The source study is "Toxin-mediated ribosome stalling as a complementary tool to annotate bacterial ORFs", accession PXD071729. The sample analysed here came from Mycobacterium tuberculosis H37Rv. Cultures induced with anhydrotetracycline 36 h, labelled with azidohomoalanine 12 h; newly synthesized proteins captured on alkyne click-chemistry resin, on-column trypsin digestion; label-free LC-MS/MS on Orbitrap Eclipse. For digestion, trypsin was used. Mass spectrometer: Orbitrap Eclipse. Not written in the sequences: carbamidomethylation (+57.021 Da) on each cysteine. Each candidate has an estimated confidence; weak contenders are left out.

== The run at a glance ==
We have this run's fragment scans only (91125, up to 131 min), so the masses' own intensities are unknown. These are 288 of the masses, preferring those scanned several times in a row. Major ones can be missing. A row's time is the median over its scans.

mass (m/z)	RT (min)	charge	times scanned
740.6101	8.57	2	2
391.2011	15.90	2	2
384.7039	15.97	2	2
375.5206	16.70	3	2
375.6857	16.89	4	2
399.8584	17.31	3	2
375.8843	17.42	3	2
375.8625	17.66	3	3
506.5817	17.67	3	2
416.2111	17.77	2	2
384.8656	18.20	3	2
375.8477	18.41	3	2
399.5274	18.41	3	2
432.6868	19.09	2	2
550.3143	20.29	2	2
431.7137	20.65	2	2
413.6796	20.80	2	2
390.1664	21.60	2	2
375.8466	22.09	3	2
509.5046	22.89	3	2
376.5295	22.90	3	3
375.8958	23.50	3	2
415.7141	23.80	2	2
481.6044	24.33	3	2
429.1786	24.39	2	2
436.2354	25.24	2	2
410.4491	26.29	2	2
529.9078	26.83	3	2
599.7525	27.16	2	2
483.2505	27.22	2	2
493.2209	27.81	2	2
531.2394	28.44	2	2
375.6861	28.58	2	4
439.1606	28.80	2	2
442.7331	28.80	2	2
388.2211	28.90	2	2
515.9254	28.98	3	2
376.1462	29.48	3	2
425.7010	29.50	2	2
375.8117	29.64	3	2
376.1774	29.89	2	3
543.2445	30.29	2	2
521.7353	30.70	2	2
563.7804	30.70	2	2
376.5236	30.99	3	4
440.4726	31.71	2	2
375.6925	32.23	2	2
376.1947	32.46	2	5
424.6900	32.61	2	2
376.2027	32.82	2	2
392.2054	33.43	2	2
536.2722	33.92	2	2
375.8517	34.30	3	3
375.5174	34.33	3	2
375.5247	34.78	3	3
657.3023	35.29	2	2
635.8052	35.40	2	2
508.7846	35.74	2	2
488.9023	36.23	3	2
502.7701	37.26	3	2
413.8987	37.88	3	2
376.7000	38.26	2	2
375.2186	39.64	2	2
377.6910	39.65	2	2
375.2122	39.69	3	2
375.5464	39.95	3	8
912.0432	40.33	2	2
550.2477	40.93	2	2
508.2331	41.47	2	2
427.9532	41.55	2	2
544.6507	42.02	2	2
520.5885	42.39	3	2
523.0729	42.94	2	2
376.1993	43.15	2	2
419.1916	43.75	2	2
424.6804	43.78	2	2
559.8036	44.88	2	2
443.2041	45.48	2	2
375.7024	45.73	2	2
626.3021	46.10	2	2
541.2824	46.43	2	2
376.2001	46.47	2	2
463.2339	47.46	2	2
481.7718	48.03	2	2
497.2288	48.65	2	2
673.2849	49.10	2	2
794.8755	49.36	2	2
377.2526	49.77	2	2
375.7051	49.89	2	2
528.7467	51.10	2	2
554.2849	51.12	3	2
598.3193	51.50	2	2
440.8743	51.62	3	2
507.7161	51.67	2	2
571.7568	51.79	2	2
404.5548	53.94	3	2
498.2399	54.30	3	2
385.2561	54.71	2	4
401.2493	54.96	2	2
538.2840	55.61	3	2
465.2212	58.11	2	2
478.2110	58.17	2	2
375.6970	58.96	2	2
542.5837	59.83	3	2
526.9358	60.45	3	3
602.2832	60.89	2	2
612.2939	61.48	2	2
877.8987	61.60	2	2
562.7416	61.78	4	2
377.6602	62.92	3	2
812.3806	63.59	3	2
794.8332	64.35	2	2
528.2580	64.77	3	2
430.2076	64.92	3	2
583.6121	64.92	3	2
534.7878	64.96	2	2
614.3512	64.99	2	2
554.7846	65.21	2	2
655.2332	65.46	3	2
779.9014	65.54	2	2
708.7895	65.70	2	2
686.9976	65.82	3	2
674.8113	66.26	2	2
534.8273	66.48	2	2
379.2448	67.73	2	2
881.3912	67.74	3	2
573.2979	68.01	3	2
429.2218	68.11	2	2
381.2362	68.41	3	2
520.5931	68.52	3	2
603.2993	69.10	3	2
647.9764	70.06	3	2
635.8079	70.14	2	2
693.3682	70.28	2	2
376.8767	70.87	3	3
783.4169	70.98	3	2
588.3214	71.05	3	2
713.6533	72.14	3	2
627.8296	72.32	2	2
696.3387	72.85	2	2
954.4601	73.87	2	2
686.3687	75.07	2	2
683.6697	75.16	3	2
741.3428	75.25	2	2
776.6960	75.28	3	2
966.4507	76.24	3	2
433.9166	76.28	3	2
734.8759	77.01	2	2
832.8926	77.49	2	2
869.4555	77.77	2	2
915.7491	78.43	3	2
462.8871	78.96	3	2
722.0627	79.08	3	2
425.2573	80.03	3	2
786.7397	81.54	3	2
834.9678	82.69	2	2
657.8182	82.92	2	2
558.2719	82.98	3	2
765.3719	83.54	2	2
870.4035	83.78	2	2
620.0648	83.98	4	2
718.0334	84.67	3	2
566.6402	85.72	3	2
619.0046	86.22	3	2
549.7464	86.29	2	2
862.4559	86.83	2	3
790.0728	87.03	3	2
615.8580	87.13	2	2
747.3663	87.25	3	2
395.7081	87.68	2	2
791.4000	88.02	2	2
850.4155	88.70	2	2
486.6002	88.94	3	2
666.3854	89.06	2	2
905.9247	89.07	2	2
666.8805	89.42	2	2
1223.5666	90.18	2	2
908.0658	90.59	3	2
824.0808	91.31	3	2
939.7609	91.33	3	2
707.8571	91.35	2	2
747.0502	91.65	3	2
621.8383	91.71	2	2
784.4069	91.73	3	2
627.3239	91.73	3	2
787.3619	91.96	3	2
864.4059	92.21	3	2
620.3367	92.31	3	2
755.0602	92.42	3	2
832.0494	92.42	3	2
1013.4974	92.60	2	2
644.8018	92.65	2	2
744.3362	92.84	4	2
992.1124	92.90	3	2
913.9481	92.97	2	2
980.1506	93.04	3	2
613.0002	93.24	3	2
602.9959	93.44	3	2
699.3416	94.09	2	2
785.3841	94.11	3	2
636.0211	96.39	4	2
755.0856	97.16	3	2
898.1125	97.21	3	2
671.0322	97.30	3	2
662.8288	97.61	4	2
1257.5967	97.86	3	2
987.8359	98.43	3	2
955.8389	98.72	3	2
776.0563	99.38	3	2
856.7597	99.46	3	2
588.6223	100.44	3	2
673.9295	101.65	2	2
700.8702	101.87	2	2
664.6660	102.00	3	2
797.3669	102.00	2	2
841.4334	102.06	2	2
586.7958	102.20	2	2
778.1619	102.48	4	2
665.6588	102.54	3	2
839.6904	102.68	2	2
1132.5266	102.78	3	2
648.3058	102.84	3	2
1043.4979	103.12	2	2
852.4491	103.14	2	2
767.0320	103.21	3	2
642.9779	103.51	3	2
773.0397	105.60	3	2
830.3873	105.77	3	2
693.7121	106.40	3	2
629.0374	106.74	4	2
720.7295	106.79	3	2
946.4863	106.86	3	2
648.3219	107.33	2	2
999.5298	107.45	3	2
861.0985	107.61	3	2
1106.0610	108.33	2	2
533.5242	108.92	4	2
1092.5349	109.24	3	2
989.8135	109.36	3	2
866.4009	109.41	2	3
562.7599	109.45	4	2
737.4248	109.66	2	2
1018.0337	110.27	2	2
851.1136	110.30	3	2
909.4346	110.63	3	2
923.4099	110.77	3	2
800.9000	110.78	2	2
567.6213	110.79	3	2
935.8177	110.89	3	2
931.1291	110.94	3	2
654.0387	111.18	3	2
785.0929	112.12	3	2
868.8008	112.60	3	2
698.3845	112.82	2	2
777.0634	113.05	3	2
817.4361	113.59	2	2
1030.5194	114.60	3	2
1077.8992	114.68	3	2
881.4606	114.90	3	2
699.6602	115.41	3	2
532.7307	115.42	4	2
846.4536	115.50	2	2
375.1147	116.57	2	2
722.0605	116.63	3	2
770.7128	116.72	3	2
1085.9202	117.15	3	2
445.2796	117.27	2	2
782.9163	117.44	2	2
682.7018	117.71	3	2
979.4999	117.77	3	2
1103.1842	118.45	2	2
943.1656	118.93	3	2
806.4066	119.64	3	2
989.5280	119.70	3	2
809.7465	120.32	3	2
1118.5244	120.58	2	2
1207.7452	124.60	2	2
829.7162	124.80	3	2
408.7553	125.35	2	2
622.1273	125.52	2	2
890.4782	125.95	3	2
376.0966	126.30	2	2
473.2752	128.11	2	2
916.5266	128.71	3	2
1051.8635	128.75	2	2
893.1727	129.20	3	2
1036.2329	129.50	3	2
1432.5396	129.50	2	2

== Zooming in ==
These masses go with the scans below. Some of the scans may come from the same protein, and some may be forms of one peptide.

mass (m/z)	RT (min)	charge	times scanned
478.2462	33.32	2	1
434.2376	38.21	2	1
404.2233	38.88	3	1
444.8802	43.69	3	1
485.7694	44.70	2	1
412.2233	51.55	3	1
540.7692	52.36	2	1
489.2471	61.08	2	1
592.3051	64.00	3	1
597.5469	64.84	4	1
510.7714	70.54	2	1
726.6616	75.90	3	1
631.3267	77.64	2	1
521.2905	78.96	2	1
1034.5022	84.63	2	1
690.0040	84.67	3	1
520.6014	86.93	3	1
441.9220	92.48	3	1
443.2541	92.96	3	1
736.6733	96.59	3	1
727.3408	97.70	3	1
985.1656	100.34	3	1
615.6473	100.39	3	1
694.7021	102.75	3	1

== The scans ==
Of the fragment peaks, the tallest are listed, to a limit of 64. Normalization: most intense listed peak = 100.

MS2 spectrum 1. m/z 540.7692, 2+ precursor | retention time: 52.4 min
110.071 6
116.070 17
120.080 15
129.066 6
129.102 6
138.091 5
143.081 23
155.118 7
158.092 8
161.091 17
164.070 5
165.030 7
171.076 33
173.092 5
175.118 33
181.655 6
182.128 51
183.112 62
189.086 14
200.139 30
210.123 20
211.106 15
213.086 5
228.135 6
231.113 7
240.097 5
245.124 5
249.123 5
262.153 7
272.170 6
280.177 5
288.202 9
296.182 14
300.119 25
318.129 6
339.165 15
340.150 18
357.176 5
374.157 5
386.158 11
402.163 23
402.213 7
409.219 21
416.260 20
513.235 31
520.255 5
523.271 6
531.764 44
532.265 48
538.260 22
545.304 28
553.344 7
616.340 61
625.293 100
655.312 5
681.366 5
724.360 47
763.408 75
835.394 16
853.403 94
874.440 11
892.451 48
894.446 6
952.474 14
Peptide: QVEVSEFSR
P(correct): 99%
Alternatives: none found
Fragment ions: 625.293 y5+, 853.403 y7+, 532.265 parent-H2O++ iso1, 724.360 y6+, 531.764 parent-H2O++, 175.118 y1+, 200.139 a2+, 538.260 y4+, 409.219 y3+, 210.123 b2-H2O+, 340.150 b3-NH3+, 835.394 y7-H2O+, 120.080 imm. F, 339.165 b3-H2O+, 211.106 b2-NH3+, 952.474 y8+, 158.092 y1-NH3+, 262.153 y2+, 228.135 b2+, 520.255 y4-H2O+, 357.176 b3+, 245.124 y2-NH3+

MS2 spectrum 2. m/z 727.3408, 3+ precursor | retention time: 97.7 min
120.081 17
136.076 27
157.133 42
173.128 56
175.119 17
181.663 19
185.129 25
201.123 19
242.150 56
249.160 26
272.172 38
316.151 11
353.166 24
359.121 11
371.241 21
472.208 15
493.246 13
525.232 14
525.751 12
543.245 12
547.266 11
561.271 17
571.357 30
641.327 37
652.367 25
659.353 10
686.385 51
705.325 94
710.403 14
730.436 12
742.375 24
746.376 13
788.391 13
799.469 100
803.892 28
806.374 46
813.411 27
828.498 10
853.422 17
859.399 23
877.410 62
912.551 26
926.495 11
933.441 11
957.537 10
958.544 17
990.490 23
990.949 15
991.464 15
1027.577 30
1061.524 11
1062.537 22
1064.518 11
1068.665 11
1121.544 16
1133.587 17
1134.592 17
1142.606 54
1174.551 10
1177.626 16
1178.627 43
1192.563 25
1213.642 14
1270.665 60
Peptide: SLDCVDDELAGSAHFVW[+3.9949]VR
P(correct): 35%
Alternatives: none found
Fragment ions: 173.128 a2+, 1062.537 y9+, 201.123 b2+, 120.081 imm. F, 175.119 y1+, 1134.592 y10+ iso1, 1133.587 y10+, 710.403 y5+, 316.151 b3+

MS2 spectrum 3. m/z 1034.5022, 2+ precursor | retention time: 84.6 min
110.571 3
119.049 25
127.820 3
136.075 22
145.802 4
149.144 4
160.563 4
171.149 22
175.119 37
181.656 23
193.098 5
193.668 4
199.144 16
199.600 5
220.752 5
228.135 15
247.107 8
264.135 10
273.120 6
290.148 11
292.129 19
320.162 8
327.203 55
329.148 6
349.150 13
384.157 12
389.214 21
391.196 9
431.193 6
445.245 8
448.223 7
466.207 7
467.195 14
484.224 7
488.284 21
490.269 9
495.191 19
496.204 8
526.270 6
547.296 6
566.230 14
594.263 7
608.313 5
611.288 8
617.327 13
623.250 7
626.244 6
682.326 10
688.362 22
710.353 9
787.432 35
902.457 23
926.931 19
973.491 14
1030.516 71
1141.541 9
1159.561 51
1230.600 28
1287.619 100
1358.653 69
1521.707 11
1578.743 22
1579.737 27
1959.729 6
Peptide: VVQYGYAGAEGADVAEVVDR
P(correct): 99%
Alternatives: none found
Fragment ions: 1287.619 y13+, 1030.516 y10+, 1358.653 y14+, 327.203 b3+, 1159.561 y11+, 175.119 y1+, 787.432 y7+, 1230.600 y12+, 1579.737 y16+ iso1, 902.457 y8+, 136.075 imm. Y, 1578.743 y16+, 688.362 y6+, 171.149 a2+, 389.214 y3+, 488.284 y4+, 926.931 y18-NH3++, 292.129 int(QY), 199.144 b2+, 228.135 int(VQ), 973.491 y9+, 349.150 int(QYG), 617.327 y5+, 384.157 int(YGY), 1521.707 y15+, 290.148 y2+, 264.135 int(QY-CO), 1141.541 y11-H2O+, 391.196 int(VQY), 710.353 b6+, 490.269 b4+, 448.223 int(VQYG), 273.120 y2-NH3+, 329.148 int(AGAE)

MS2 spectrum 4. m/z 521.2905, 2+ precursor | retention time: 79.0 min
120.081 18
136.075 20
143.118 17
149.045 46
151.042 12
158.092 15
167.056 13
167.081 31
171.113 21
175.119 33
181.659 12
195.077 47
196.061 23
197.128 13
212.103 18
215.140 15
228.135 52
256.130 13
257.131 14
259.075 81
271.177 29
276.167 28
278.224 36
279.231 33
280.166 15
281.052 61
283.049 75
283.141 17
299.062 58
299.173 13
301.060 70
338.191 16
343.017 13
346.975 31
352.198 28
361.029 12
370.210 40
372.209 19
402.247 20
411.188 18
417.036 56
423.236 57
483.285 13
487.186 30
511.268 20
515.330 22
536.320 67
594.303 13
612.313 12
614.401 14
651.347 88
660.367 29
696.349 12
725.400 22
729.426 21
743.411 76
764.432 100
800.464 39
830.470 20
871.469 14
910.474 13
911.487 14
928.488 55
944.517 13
Peptide: IGGAPYLHTL
P(correct): 99%
Alternatives: none found
Fragment ions: 743.411 y6+, 928.488 y9+, 228.135 b3+, 370.210 y3+, 271.177 a4+, 352.198 y3-H2O+, 725.400 y6-H2O+, 171.113 b2+, 136.075 imm. Y, 511.268 int(PYLH), 372.209 y6++, 283.141 int(GGAP), 143.118 a2+, 215.140 y2-H2O+, 871.469 y8+, 483.285 y4+, 910.474 b9+, 299.173 b4+, 612.313 int(PYLHT)

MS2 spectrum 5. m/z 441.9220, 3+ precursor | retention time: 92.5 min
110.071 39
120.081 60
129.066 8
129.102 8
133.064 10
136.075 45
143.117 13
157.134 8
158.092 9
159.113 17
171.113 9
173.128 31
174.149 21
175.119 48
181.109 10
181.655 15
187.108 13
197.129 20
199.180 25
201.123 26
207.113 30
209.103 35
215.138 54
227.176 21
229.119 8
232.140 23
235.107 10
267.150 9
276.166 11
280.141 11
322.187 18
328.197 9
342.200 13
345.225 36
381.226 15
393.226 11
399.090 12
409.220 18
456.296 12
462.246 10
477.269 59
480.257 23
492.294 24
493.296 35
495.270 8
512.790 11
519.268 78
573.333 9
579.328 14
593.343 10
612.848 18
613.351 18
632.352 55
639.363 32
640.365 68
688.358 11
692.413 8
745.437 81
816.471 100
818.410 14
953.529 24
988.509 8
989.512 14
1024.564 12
Peptide: VSLAHALIGWTR
P(correct): 99%
Alternatives: none found
Fragment ions: 816.471 y7+, 745.437 y6+, 519.268 y4+, 477.269 y8++, 632.352 y5+, 175.119 y1+, 110.071 imm. H, 953.529 y8+, 409.220 int(SLAH), 322.187 int(LAH), 613.351 y11++ iso1, 612.848 y11++, 159.113 a2+, 579.328 b6+, 187.108 b2+, 1024.564 y9+, 512.790 y9++, 280.141 int(AHA), 393.226 int(LAHA), 276.166 y2+, 462.246 y3+, 158.092 y1-NH3+, 692.413 b7+

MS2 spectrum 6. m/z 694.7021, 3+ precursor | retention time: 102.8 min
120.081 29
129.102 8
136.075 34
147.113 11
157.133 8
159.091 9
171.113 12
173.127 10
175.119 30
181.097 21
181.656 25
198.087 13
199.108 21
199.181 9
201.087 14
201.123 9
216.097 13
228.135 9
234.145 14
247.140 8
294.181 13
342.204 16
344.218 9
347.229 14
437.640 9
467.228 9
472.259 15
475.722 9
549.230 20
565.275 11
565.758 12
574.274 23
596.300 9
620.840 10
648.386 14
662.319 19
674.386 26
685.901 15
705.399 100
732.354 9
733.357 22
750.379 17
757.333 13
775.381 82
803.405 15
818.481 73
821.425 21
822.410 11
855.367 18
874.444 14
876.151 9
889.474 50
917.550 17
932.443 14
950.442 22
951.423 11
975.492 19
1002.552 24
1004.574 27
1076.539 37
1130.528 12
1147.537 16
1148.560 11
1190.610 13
Peptide: QPPQDLAAEQSVLGGMLLSK
P(correct): 99%
Alternatives: none found
Fragment ions: 705.399 y7+, 818.481 y8+, 1004.574 y10+, 733.357 b7-NH3+, 821.425 b8+, 549.230 b5-NH3+, 662.319 b6-NH3+, 917.550 y9+, 750.379 b7+, 1147.537 b11-H2O+, 803.405 b8-H2O+, 932.443 b9-H2O+, 347.229 y3+, 234.145 y2+, 147.113 y1+, 228.135 int(LGG), 129.102 y1-H2O+

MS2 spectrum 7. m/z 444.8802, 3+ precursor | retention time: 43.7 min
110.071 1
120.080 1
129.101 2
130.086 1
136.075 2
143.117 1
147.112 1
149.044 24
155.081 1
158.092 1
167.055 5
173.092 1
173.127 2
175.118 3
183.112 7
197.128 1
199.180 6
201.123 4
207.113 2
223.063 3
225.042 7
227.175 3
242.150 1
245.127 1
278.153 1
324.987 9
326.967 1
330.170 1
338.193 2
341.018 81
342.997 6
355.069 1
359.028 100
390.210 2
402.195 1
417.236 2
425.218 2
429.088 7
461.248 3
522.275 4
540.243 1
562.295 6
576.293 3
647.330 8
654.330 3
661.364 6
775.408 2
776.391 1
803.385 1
Peptide: EVEATGSHPFMK
P(correct): 90%
Alternatives: none found
Fragment ions: 201.123 a2+, 522.275 y4+, 129.101 y1-H2O+, 425.218 y3+, 278.153 y2+, 147.112 y1+, 130.086 y1-NH3+, 803.385 y7+, 110.071 imm. H, 402.195 y7++, 120.080 imm. F, 330.170 y5++
Likely co-fragmented peptide: LLVTAGGTR, 2+, precursor 444.27. Ions: 175.118 y1+, 227.175 b2+, 390.210 y4+, 461.248 y5+, 562.295 y6+, 661.364 y7+

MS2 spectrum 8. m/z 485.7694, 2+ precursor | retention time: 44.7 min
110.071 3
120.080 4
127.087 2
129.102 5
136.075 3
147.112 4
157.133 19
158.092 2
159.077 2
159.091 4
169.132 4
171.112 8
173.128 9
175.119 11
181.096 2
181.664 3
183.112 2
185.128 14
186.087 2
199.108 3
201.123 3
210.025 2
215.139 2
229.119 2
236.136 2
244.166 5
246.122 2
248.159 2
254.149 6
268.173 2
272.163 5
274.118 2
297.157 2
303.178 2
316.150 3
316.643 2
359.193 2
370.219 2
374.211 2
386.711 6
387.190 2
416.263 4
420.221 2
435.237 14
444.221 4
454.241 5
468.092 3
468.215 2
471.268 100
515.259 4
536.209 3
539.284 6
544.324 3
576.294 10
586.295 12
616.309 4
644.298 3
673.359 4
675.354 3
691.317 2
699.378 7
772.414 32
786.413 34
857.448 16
Peptide: IASLDPAQR
P(correct): 99%
Alternatives: none found
Fragment ions: 471.268 y4+, 786.413 y7+, 157.133 a2+, 857.448 y8+, 185.128 b2+, 586.295 y5+, 175.119 y1+, 173.128 int(SL-CO), 699.378 y6+, 254.149 b3-H2O+, 244.166 a3+, 272.163 b3+, 454.241 y4-NH3+, 201.123 int(SL), 316.150 int(SLD), 159.077 int(AS), 420.221 y8-H2O++, 297.157 int(PAQ), 236.136 y4++, 158.092 y1-NH3+, 374.211 y3+, 387.190 int(ASLD), 183.112 int(SL-H2O), 229.119 int(LD), 303.178 y2+

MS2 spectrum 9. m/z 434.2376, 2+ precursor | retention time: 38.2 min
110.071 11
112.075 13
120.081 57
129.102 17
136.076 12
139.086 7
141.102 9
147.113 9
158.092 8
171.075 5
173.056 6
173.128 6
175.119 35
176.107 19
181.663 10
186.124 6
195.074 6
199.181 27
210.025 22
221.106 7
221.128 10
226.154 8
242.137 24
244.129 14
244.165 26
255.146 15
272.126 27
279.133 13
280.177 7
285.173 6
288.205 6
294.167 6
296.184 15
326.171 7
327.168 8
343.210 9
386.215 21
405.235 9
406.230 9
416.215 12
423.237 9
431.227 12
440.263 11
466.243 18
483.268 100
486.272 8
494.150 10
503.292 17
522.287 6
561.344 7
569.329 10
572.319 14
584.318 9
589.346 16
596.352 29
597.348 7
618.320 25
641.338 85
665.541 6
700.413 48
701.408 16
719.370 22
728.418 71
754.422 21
Peptide: DGVIPPNR
P(correct): 98%
Alternatives: none found
Fragment ions: 483.268 y4+, 175.119 y1+, 596.352 y5+, 272.126 b3+, 242.137 y4++, 386.215 y3+, 466.243 y4-NH3+, 244.129 a3+, 158.092 y1-NH3+, 173.056 b2+

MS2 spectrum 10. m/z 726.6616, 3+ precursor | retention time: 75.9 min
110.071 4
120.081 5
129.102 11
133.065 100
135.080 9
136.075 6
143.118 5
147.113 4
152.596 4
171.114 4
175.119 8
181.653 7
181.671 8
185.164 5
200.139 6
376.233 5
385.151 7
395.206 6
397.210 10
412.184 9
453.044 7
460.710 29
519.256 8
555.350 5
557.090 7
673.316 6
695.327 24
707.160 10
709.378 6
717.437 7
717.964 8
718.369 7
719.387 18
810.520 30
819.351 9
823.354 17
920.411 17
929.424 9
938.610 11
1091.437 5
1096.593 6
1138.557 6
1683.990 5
Peptide: AVVDDLAPGMDSSPPSEDYGR
P(correct): 90%
Alternatives: none found
Fragment ions: 460.710 y8++, 920.411 y8+, 823.354 y7+, 397.210 int(DLAP), 412.184 y7++, 175.119 y1+, 395.206 y3+, 136.075 imm. Y, 143.118 a2+, 171.114 b2+

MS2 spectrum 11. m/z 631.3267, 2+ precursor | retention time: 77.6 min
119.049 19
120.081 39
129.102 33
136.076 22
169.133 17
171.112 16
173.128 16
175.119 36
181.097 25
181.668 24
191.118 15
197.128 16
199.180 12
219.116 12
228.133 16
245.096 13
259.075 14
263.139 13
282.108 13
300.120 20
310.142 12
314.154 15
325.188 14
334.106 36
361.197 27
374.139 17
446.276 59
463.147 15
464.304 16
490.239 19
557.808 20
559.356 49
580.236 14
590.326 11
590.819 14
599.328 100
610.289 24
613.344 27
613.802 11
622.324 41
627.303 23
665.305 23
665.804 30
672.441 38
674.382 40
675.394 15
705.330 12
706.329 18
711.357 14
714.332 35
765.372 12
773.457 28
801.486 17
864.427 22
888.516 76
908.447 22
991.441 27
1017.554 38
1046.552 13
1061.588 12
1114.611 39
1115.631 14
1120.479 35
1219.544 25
Peptide: M[+15.9949]PESELISLAR
P(correct): 99%
Alternatives: none found
Fragment ions: 599.328 parent-CH4SO++, 888.516 y8+, 446.276 y4+, 559.356 y5+, 622.324 parent-H2O++, 1114.611 y10+, 1017.554 y9+, 672.441 y6+, 175.119 y1+, 181.097 b2-CH4SO+, 557.808 y10++, 801.486 y7+, 374.139 b3+, 245.096 b2+, 310.142 b3-CH4SO+

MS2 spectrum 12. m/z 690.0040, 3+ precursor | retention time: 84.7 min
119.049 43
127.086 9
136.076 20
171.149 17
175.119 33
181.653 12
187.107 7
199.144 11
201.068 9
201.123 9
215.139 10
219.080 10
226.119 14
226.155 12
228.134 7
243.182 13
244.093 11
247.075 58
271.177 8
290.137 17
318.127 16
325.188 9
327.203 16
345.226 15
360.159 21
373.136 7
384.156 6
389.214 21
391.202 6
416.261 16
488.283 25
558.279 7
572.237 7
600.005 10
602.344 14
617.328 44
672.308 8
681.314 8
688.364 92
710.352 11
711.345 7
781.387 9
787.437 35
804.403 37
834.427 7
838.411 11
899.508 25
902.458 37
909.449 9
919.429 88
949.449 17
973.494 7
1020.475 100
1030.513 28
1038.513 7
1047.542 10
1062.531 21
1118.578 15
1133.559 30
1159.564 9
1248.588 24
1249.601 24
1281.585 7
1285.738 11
The same neutral mass as scan 3, in a different charge state and at about the same time. The peaks in common include scan 3's y4+, y5+, y6+, y7+, y8+, y9+, y10+ and y11+.
Peptide: VVQYGYAGAEGADVAEVVDR
P(correct): 99%
Alternatives: none found
Fragment ions: 1020.475 b10-H2O+, 688.364 y6+, 617.328 y5+, 902.458 y8+, 787.437 y7+, 175.119 y1+, 1030.513 y10+, 488.283 y4+, 389.214 y3+, 136.076 imm. Y, 171.149 a2+, 327.203 b3+, 244.093 int(GAD), 199.144 b2+, 838.411 b8+, 710.352 b6+, 781.387 b7+, 1159.564 y11+, 909.449 b9+, 1281.585 b13+, 973.494 y9+, 228.134 int(VQ), 373.136 int(EGAD), 384.156 int(YGY)
Likely co-fragmented peptide: MDLTDDSWAAVR, 2+, precursor 690.32. Ions: 247.075 b2+, 345.226 y3+, 360.159 b3+, 416.261 y4+, 602.344 y5+, 804.403 y7+, 919.429 y8+, 1133.559 y10+, 1248.588 y11+

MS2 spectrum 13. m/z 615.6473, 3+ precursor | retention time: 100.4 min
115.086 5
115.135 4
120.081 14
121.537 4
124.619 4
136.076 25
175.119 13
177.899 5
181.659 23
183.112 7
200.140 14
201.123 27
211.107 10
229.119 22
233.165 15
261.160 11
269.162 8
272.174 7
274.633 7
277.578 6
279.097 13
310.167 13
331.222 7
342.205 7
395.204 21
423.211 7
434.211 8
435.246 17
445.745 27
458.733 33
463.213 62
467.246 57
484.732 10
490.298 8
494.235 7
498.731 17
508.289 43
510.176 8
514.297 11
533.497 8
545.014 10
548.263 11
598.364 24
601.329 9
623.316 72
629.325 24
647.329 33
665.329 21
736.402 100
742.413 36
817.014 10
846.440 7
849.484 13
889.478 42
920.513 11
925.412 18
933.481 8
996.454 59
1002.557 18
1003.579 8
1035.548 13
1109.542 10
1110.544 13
Peptide: PAHQNVYDAILDLYGR
P(correct): 99%
Alternatives: none found
Fragment ions: 736.402 y6+, 623.316 y5+, 463.213 b8++, 996.454 b9+, 508.289 y4+, 647.329 b6+, 201.123 int(LD-CO), 136.076 imm. Y, 229.119 int(LD), 395.204 y3+, 925.412 b8+, 498.731 b9++, 1110.544 b10+ iso1, 1035.548 y9+, 175.119 y1+, 279.097 int(YD), 849.484 y7+, 548.263 b5+, 920.513 y8+, 1109.542 b10+, 434.211 b4+, 274.633 b5++, 342.205 int(ILD)

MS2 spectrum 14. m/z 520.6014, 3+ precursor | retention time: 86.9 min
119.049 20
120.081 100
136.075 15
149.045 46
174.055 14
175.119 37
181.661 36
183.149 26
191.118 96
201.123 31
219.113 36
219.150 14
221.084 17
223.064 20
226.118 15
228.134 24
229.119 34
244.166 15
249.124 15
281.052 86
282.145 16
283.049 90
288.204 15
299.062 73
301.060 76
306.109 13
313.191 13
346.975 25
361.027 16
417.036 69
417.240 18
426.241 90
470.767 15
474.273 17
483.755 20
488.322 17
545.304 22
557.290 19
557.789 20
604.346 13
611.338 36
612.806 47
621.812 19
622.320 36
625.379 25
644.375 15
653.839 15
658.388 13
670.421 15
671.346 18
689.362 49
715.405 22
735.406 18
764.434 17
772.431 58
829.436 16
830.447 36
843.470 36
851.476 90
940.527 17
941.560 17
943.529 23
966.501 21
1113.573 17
Peptide: AFVEFDPEHTVIR
P(correct): 99%
Alternatives: none found
Fragment ions: 120.081 imm. F, 191.118 a2+, 426.241 y7++, 851.476 y7+, 612.806 y10-H2O++, 175.119 y1+, 219.113 b2+, 625.379 y5+, 966.501 y8+, 557.789 y9++ iso1, 483.755 y8++, 621.812 y10++, 557.290 y9++, 671.346 y11++, 417.240 y7-H2O++, 488.322 y4+, 1113.573 y9+, 288.204 y2+, 313.191 y5++

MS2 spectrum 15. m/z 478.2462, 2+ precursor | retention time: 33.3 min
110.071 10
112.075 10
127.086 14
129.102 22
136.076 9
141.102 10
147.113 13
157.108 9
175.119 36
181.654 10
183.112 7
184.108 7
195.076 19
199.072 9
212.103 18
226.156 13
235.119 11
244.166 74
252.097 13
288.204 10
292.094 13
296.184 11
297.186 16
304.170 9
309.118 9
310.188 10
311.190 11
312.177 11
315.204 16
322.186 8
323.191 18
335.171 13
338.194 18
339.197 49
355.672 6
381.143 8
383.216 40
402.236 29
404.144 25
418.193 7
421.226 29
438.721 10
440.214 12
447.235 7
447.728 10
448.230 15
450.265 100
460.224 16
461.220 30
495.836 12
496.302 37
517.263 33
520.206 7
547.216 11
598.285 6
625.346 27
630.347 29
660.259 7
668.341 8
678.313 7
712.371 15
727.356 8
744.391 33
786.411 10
Peptide: NPNLDSAPK
P(correct): 99%
Alternatives: none found
Fragment ions: 244.166 y2+, 744.391 y7+, 517.263 y5+, 402.236 y4+, 630.347 y6+, 421.226 y8++, 129.102 y1-H2O+, 195.076 b2-NH3+, 212.103 b2+, 315.204 y3+, 147.113 y1+, 226.156 y2-H2O+, 440.214 int(PNLD), 309.118 b3-NH3+, 184.108 a2+, 598.285 int(PNLDSA)

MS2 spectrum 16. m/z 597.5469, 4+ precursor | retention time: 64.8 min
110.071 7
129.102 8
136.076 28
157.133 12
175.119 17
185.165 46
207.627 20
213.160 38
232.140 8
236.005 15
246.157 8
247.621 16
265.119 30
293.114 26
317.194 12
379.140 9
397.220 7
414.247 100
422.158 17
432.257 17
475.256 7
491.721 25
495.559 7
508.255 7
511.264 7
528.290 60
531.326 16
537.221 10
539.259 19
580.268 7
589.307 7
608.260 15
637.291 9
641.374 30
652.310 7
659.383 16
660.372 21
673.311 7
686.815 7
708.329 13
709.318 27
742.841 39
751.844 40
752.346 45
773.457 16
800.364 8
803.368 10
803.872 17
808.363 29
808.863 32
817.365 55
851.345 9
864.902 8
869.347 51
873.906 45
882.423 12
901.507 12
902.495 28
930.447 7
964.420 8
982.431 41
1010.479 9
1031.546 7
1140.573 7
Peptide: FDHHAPERPQEASMLLNPAAR
P(correct): 99%
Alternatives: none found
Fragment ions: 414.247 y4+, 528.290 y5+, 817.365 b14++, 752.346 b13++ iso1, 873.906 b15++, 751.844 b13++, 742.841 b13-H2O++, 808.863 b14-H2O++ iso1, 641.374 y6+, 808.363 b14-H2O++, 207.627 y4++, 175.119 y1+, 608.260 b5+, 708.329 b12++, 317.194 y3+, 537.221 b4+, 246.157 y2+, 864.902 b15-H2O++, 580.268 a5+, 110.071 imm. H, 511.264 y5-NH3+, 397.220 y4-NH3+, 930.447 b16++

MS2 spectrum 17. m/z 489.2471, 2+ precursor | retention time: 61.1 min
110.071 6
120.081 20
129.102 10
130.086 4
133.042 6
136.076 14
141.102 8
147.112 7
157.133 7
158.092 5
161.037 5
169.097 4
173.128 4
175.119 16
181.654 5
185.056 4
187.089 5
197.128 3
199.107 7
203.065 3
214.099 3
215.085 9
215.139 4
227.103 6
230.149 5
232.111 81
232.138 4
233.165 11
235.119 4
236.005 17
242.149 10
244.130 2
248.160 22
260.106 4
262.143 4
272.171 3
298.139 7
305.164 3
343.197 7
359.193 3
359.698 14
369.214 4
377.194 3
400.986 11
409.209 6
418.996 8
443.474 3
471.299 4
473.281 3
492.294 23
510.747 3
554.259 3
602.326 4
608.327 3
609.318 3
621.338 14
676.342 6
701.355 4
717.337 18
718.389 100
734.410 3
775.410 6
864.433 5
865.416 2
Peptide: CVPEAVFR
P(correct): 99%
Alternatives: none found
Fragment ions: 718.389 y6+, 232.111 a2+, 492.294 y4+, 120.081 imm. F, 175.119 y1+, 359.698 y6++, 621.338 y5+, 298.139 int(PEA), 199.107 int(PE-CO), 227.103 int(PE), 133.042 a1+, 158.092 y1-NH3+, 260.106 b2+, 701.355 y6-NH3+, 305.164 y2-NH3+, 197.128 int(VP)

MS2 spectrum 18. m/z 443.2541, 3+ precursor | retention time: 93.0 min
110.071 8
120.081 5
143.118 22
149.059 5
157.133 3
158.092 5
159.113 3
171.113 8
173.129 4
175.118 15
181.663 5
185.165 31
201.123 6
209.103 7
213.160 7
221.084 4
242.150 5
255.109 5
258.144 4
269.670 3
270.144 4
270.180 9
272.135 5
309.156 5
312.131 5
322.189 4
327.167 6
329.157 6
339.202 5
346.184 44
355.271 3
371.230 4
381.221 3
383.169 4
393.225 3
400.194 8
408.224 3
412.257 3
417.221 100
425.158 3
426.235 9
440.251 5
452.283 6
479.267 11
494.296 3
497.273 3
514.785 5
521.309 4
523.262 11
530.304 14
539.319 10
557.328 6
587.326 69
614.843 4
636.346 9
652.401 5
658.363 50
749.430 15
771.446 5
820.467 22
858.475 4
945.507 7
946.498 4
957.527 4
Relative to scan 5, the neutral mass is about 4.00 Da heavier. The peaks in common include that scan's y1+. Shifted by that mass: that scan's y4+ to 523.262, y5+ to 636.346, y6+ to 749.430, y7+ to 820.467, y8+ to 957.527.
Peptide: VSLAHALIGW[+3.9949]TR
P(correct): 85%
Alternatives: none found
Fragment ions: 820.467 y7+, 175.118 y1+, 749.430 y6+, 479.267 y8++, 523.262 y4+, 636.346 y5+, 110.071 imm. H, 514.785 y9++, 158.092 y1-NH3+, 614.843 y11++, 957.527 y8+, 371.230 b4+, 381.221 y10+++, 159.113 a2+

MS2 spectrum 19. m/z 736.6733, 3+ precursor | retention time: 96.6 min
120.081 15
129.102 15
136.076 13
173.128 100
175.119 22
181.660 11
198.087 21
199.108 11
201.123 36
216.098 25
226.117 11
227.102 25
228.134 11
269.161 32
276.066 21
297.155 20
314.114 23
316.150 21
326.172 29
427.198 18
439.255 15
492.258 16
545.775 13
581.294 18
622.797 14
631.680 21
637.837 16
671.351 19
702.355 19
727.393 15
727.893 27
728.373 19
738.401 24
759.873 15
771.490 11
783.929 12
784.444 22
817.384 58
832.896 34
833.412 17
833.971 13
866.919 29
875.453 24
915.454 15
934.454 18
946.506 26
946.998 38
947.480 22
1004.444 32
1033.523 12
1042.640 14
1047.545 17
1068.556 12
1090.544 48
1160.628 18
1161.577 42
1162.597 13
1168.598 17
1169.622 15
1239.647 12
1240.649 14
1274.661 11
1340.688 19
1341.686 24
Peptide: SLDCVDDELAGSAHFVW[+31.9898]VR
P(correct): 90%
Alternatives: none found
Fragment ions: 173.128 a2+, 817.384 y14++, 1090.544 y9+, 1161.577 y10+, 201.123 b2+, 1004.444 y17++, 866.919 y15++, 216.098 int(AGS), 875.453 y6+, 738.401 y5+, 175.119 y1+, 198.087 int(AGS-H2O), 276.066 int(DC), 316.150 b3+, 702.355 y12++, 581.294 y10++, 492.258 y3+, 637.837 y11++, 759.873 y13++, 120.081 imm. F, 545.775 y9++, 1033.523 y8+, 1274.661 y11+

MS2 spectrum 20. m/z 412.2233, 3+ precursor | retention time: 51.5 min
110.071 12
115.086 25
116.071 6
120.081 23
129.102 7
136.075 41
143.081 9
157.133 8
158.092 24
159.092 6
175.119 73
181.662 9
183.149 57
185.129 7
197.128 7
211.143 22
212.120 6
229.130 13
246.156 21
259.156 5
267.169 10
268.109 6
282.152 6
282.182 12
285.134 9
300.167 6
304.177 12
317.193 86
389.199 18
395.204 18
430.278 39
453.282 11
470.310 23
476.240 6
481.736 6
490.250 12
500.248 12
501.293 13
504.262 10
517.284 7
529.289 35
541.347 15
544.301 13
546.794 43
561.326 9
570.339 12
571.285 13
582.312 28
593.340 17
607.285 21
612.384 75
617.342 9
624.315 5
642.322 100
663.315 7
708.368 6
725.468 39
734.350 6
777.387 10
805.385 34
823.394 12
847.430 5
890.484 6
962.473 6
Peptide: AAIRDDYLAAR
P(correct): 99%
Alternatives: none found
Fragment ions: 642.322 b6+, 317.193 y3+, 175.119 y1+, 546.794 y9++, 136.075 imm. Y, 430.278 y4+, 805.385 b7+, 582.312 y10++, 115.086 a2+, 158.092 y1-NH3+, 246.156 y2+, 593.340 y5+, 229.130 y2-NH3+, 823.394 y7+, 500.248 int(IRDD), 490.250 y8++, 777.387 a7+, 143.081 b2+, 157.133 int(AI-CO), 185.129 int(AI), 962.473 y8-NH3+, 481.736 y8-NH3++, 300.167 y3-NH3+, 708.368 y6+, 624.315 b6-H2O+

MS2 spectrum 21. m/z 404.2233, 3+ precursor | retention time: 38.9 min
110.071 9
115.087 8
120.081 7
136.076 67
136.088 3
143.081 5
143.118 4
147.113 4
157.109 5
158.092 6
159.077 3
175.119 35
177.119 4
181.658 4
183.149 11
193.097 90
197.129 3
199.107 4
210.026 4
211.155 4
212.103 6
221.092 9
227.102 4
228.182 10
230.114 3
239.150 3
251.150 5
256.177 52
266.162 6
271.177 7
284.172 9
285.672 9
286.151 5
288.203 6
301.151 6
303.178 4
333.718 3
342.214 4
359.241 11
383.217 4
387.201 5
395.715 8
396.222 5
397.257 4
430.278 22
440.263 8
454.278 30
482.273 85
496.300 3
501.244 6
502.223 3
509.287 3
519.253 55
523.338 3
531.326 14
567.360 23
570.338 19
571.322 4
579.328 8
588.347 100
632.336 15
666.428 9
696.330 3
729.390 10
Peptide: RVPEPIDTQR
P(correct): 99%
Alternatives: none found
Fragment ions: 482.273 b4+, 519.253 y4+, 256.177 b2+, 175.119 y1+, 454.278 a4+, 632.336 y5+, 228.182 a2+, 729.390 y6+, 579.328 b5+, 120.081 b2-NH3++, 158.092 y1-NH3+, 501.244 y4-H2O+, 387.201 y3-NH3+, 286.151 y2-NH3+, 157.109 y1-H2O+, 177.119 b3++, 303.178 y2+, 502.223 y4-NH3+, 239.150 b2-NH3+
Likely co-fragmented peptide: GYGTAALR, 2+, precursor 404.72. Ions: 221.092 b2+, 288.203 y2+, 359.241 y3+, 430.278 y4+, 531.326 y5+, 588.347 y6+

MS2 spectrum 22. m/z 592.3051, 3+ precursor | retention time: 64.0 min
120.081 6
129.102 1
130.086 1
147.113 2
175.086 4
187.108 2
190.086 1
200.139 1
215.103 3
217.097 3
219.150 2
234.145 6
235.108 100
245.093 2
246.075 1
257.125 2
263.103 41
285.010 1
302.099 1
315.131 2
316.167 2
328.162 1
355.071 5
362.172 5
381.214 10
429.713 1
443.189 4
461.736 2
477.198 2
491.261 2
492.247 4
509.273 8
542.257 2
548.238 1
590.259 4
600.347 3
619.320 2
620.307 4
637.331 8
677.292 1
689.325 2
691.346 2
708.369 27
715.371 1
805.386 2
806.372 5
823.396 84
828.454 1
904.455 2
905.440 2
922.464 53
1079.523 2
Peptide: HVGVHGAEAVAAQEMLR
P(correct): 60%
Alternatives: VDNKTGELLFFNYSK (confidence 15%)
Fragment ions, taking the likeliest candidate: 429.713 b9++
Likely co-fragmented peptide: DFVDAQQFSK, 2+, precursor 592.78. Ions: 147.113 y1+, 234.145 y2+, 263.103 b2+, 362.172 b3+, 381.214 y3+, 477.198 b4+, 509.273 y4+, 548.238 b5+, 637.331 y5+, 708.369 y6+, 823.396 y7+, 922.464 y8+

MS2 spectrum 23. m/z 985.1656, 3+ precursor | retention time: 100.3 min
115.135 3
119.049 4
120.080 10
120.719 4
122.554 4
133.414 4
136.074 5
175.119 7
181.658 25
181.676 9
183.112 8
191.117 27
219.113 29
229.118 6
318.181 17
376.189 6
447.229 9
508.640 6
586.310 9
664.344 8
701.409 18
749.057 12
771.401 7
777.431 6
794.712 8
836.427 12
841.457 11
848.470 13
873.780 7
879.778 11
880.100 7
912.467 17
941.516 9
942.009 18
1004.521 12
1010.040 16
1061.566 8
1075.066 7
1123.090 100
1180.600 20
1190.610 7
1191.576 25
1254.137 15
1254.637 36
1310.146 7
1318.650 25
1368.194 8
Relative to scan 14, the neutral mass is about 1393.69 Da heavier. Recurring here: that scan's b2+ and y1+. Shifted by that mass, divided by the ion's charge: that scan's y5++ to 1010.040 (y17++ here), y7++ to 1123.090 (y19++ here), y8++ to 1180.600 (y20++ here), y9++ to 1254.137 (y21++ here), y10++ to 1318.650 (y22++ here).
Peptide: AFVEFDPEHTVIRPVPDSTDWQVIR
P(correct): 99%
Alternatives: none found
Fragment ions: 1123.090 y19++, 1254.637 y21++ iso1, 219.113 b2+, 191.117 a2+, 1318.650 y22++, 1180.600 y20++, 701.409 y5+, 318.181 b3+, 912.467 y23+++, 1010.040 y17++, 1254.137 y21++, 1004.521 y8+, 841.457 y14++, 120.080 imm. F, 941.516 y16++, 447.229 b4+, 1368.194 y23++, 175.119 y1+, 771.401 b13++, 1310.146 y22-NH3++, 376.189 int(FVE), 229.118 int(VE)

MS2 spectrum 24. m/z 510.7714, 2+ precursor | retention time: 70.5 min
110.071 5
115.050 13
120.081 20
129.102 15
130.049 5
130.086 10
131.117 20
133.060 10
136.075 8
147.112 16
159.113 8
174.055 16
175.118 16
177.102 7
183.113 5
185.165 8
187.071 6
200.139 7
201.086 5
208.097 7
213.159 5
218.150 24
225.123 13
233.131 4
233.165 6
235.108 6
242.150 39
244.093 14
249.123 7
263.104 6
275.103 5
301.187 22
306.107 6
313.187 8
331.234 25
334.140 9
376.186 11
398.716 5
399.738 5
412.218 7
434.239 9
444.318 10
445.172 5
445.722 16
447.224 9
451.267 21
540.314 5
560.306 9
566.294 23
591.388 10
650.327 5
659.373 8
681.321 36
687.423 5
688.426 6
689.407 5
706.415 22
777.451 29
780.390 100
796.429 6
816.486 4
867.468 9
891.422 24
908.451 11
Peptide: GGEADFILAK
P(correct): 99%
Alternatives: none found
Fragment ions: 777.451 y7+, 331.234 y3+, 218.150 y2+, 706.415 y6+, 120.081 imm. F, 147.112 y1+, 129.102 y1-H2O+, 244.093 b3+, 115.050 b2+, 376.186 int(DFI), 591.388 y5+, 444.318 y4+, 130.086 y1-NH3+, 334.140 int(ADF), 447.224 int(ADFI), 200.139 y2-H2O+
Likely co-fragmented peptide: LQVDDYLR, 2+, precursor 511.27. Ions: 175.118 y1+, 242.150 b2+, 451.267 y3+, 566.294 y4+, 681.321 y5+, 780.390 y6+, 908.451 y7+

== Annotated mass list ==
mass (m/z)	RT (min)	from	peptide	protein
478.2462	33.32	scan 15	NPNLDSAPK	dnaB
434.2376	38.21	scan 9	DGVIPPNR	fas
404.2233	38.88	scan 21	RVPEPIDTQR	dnaB
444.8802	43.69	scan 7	EVEATGSHPFMK	dnaB
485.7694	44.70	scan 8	IASLDPAQR	fas
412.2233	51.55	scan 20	AAIRDDYLAAR	dnaB
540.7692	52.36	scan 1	QVEVSEFSR	dnaB
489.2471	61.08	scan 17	CVPEAVFR	dnaB
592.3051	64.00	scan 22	HVGVHGAEAVAAQEMLR (uncertain)	dnaB, if the peptide is right
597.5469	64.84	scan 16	FDHHAPERPQEASMLLNPAAR	fas
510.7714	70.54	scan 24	GGEADFILAK	dnaB
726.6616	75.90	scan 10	AVVDDLAPGMDSSPPSEDYGR	dnaB
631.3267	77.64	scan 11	M[+15.9949]PESELISLAR	dnaB
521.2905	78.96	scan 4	IGGAPYLHTL	dnaB
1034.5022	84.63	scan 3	VVQYGYAGAEGADVAEVVDR	dnaB
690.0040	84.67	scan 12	VVQYGYAGAEGADVAEVVDR	dnaB
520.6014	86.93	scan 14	AFVEFDPEHTVIR	fas
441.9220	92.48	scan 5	VSLAHALIGWTR	fas
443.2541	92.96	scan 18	VSLAHALIGW[+3.9949]TR	fas
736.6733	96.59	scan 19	SLDCVDDELAGSAHFVW[+31.9898]VR	fas
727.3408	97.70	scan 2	SLDCVDDELAGSAHFVW[+3.9949]VR (only a guess)	fas, if the peptide is right
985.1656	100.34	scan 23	AFVEFDPEHTVIRPVPDSTDWQVIR	fas
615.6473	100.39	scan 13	PAHQNVYDAILDLYGR	dnaB
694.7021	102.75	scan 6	QPPQDLAAEQSVLGGMLLSK	dnaB

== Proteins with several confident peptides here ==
- Scans 1, 3, 4, 6, 7, 10, 11, 12, 13, 15, 17, 20, 21 and 24: 13 peptides of Replicative DNA helicase DnaB (dnaB, P9WMR3). These scans cover residues 2-42, 60-75, 97-106, 139-158, 351-359, 465-476, 497-517, 553-563, 600-607, 716-724 and 840-849 of its 874 residues. Scan 22 may belong here too.
- Scans 5, 8, 9, 14, 16, 18, 19 and 23: 7 peptides of Probable fatty acid synthase Fas (Fatty acid synthetase) (fas, P95029). These scans cover residues 2310-2321, 2559-2583, 2932-2958, 2995-3003 and 3040-3060 of its 3069 residues. Scan 2 may belong here too.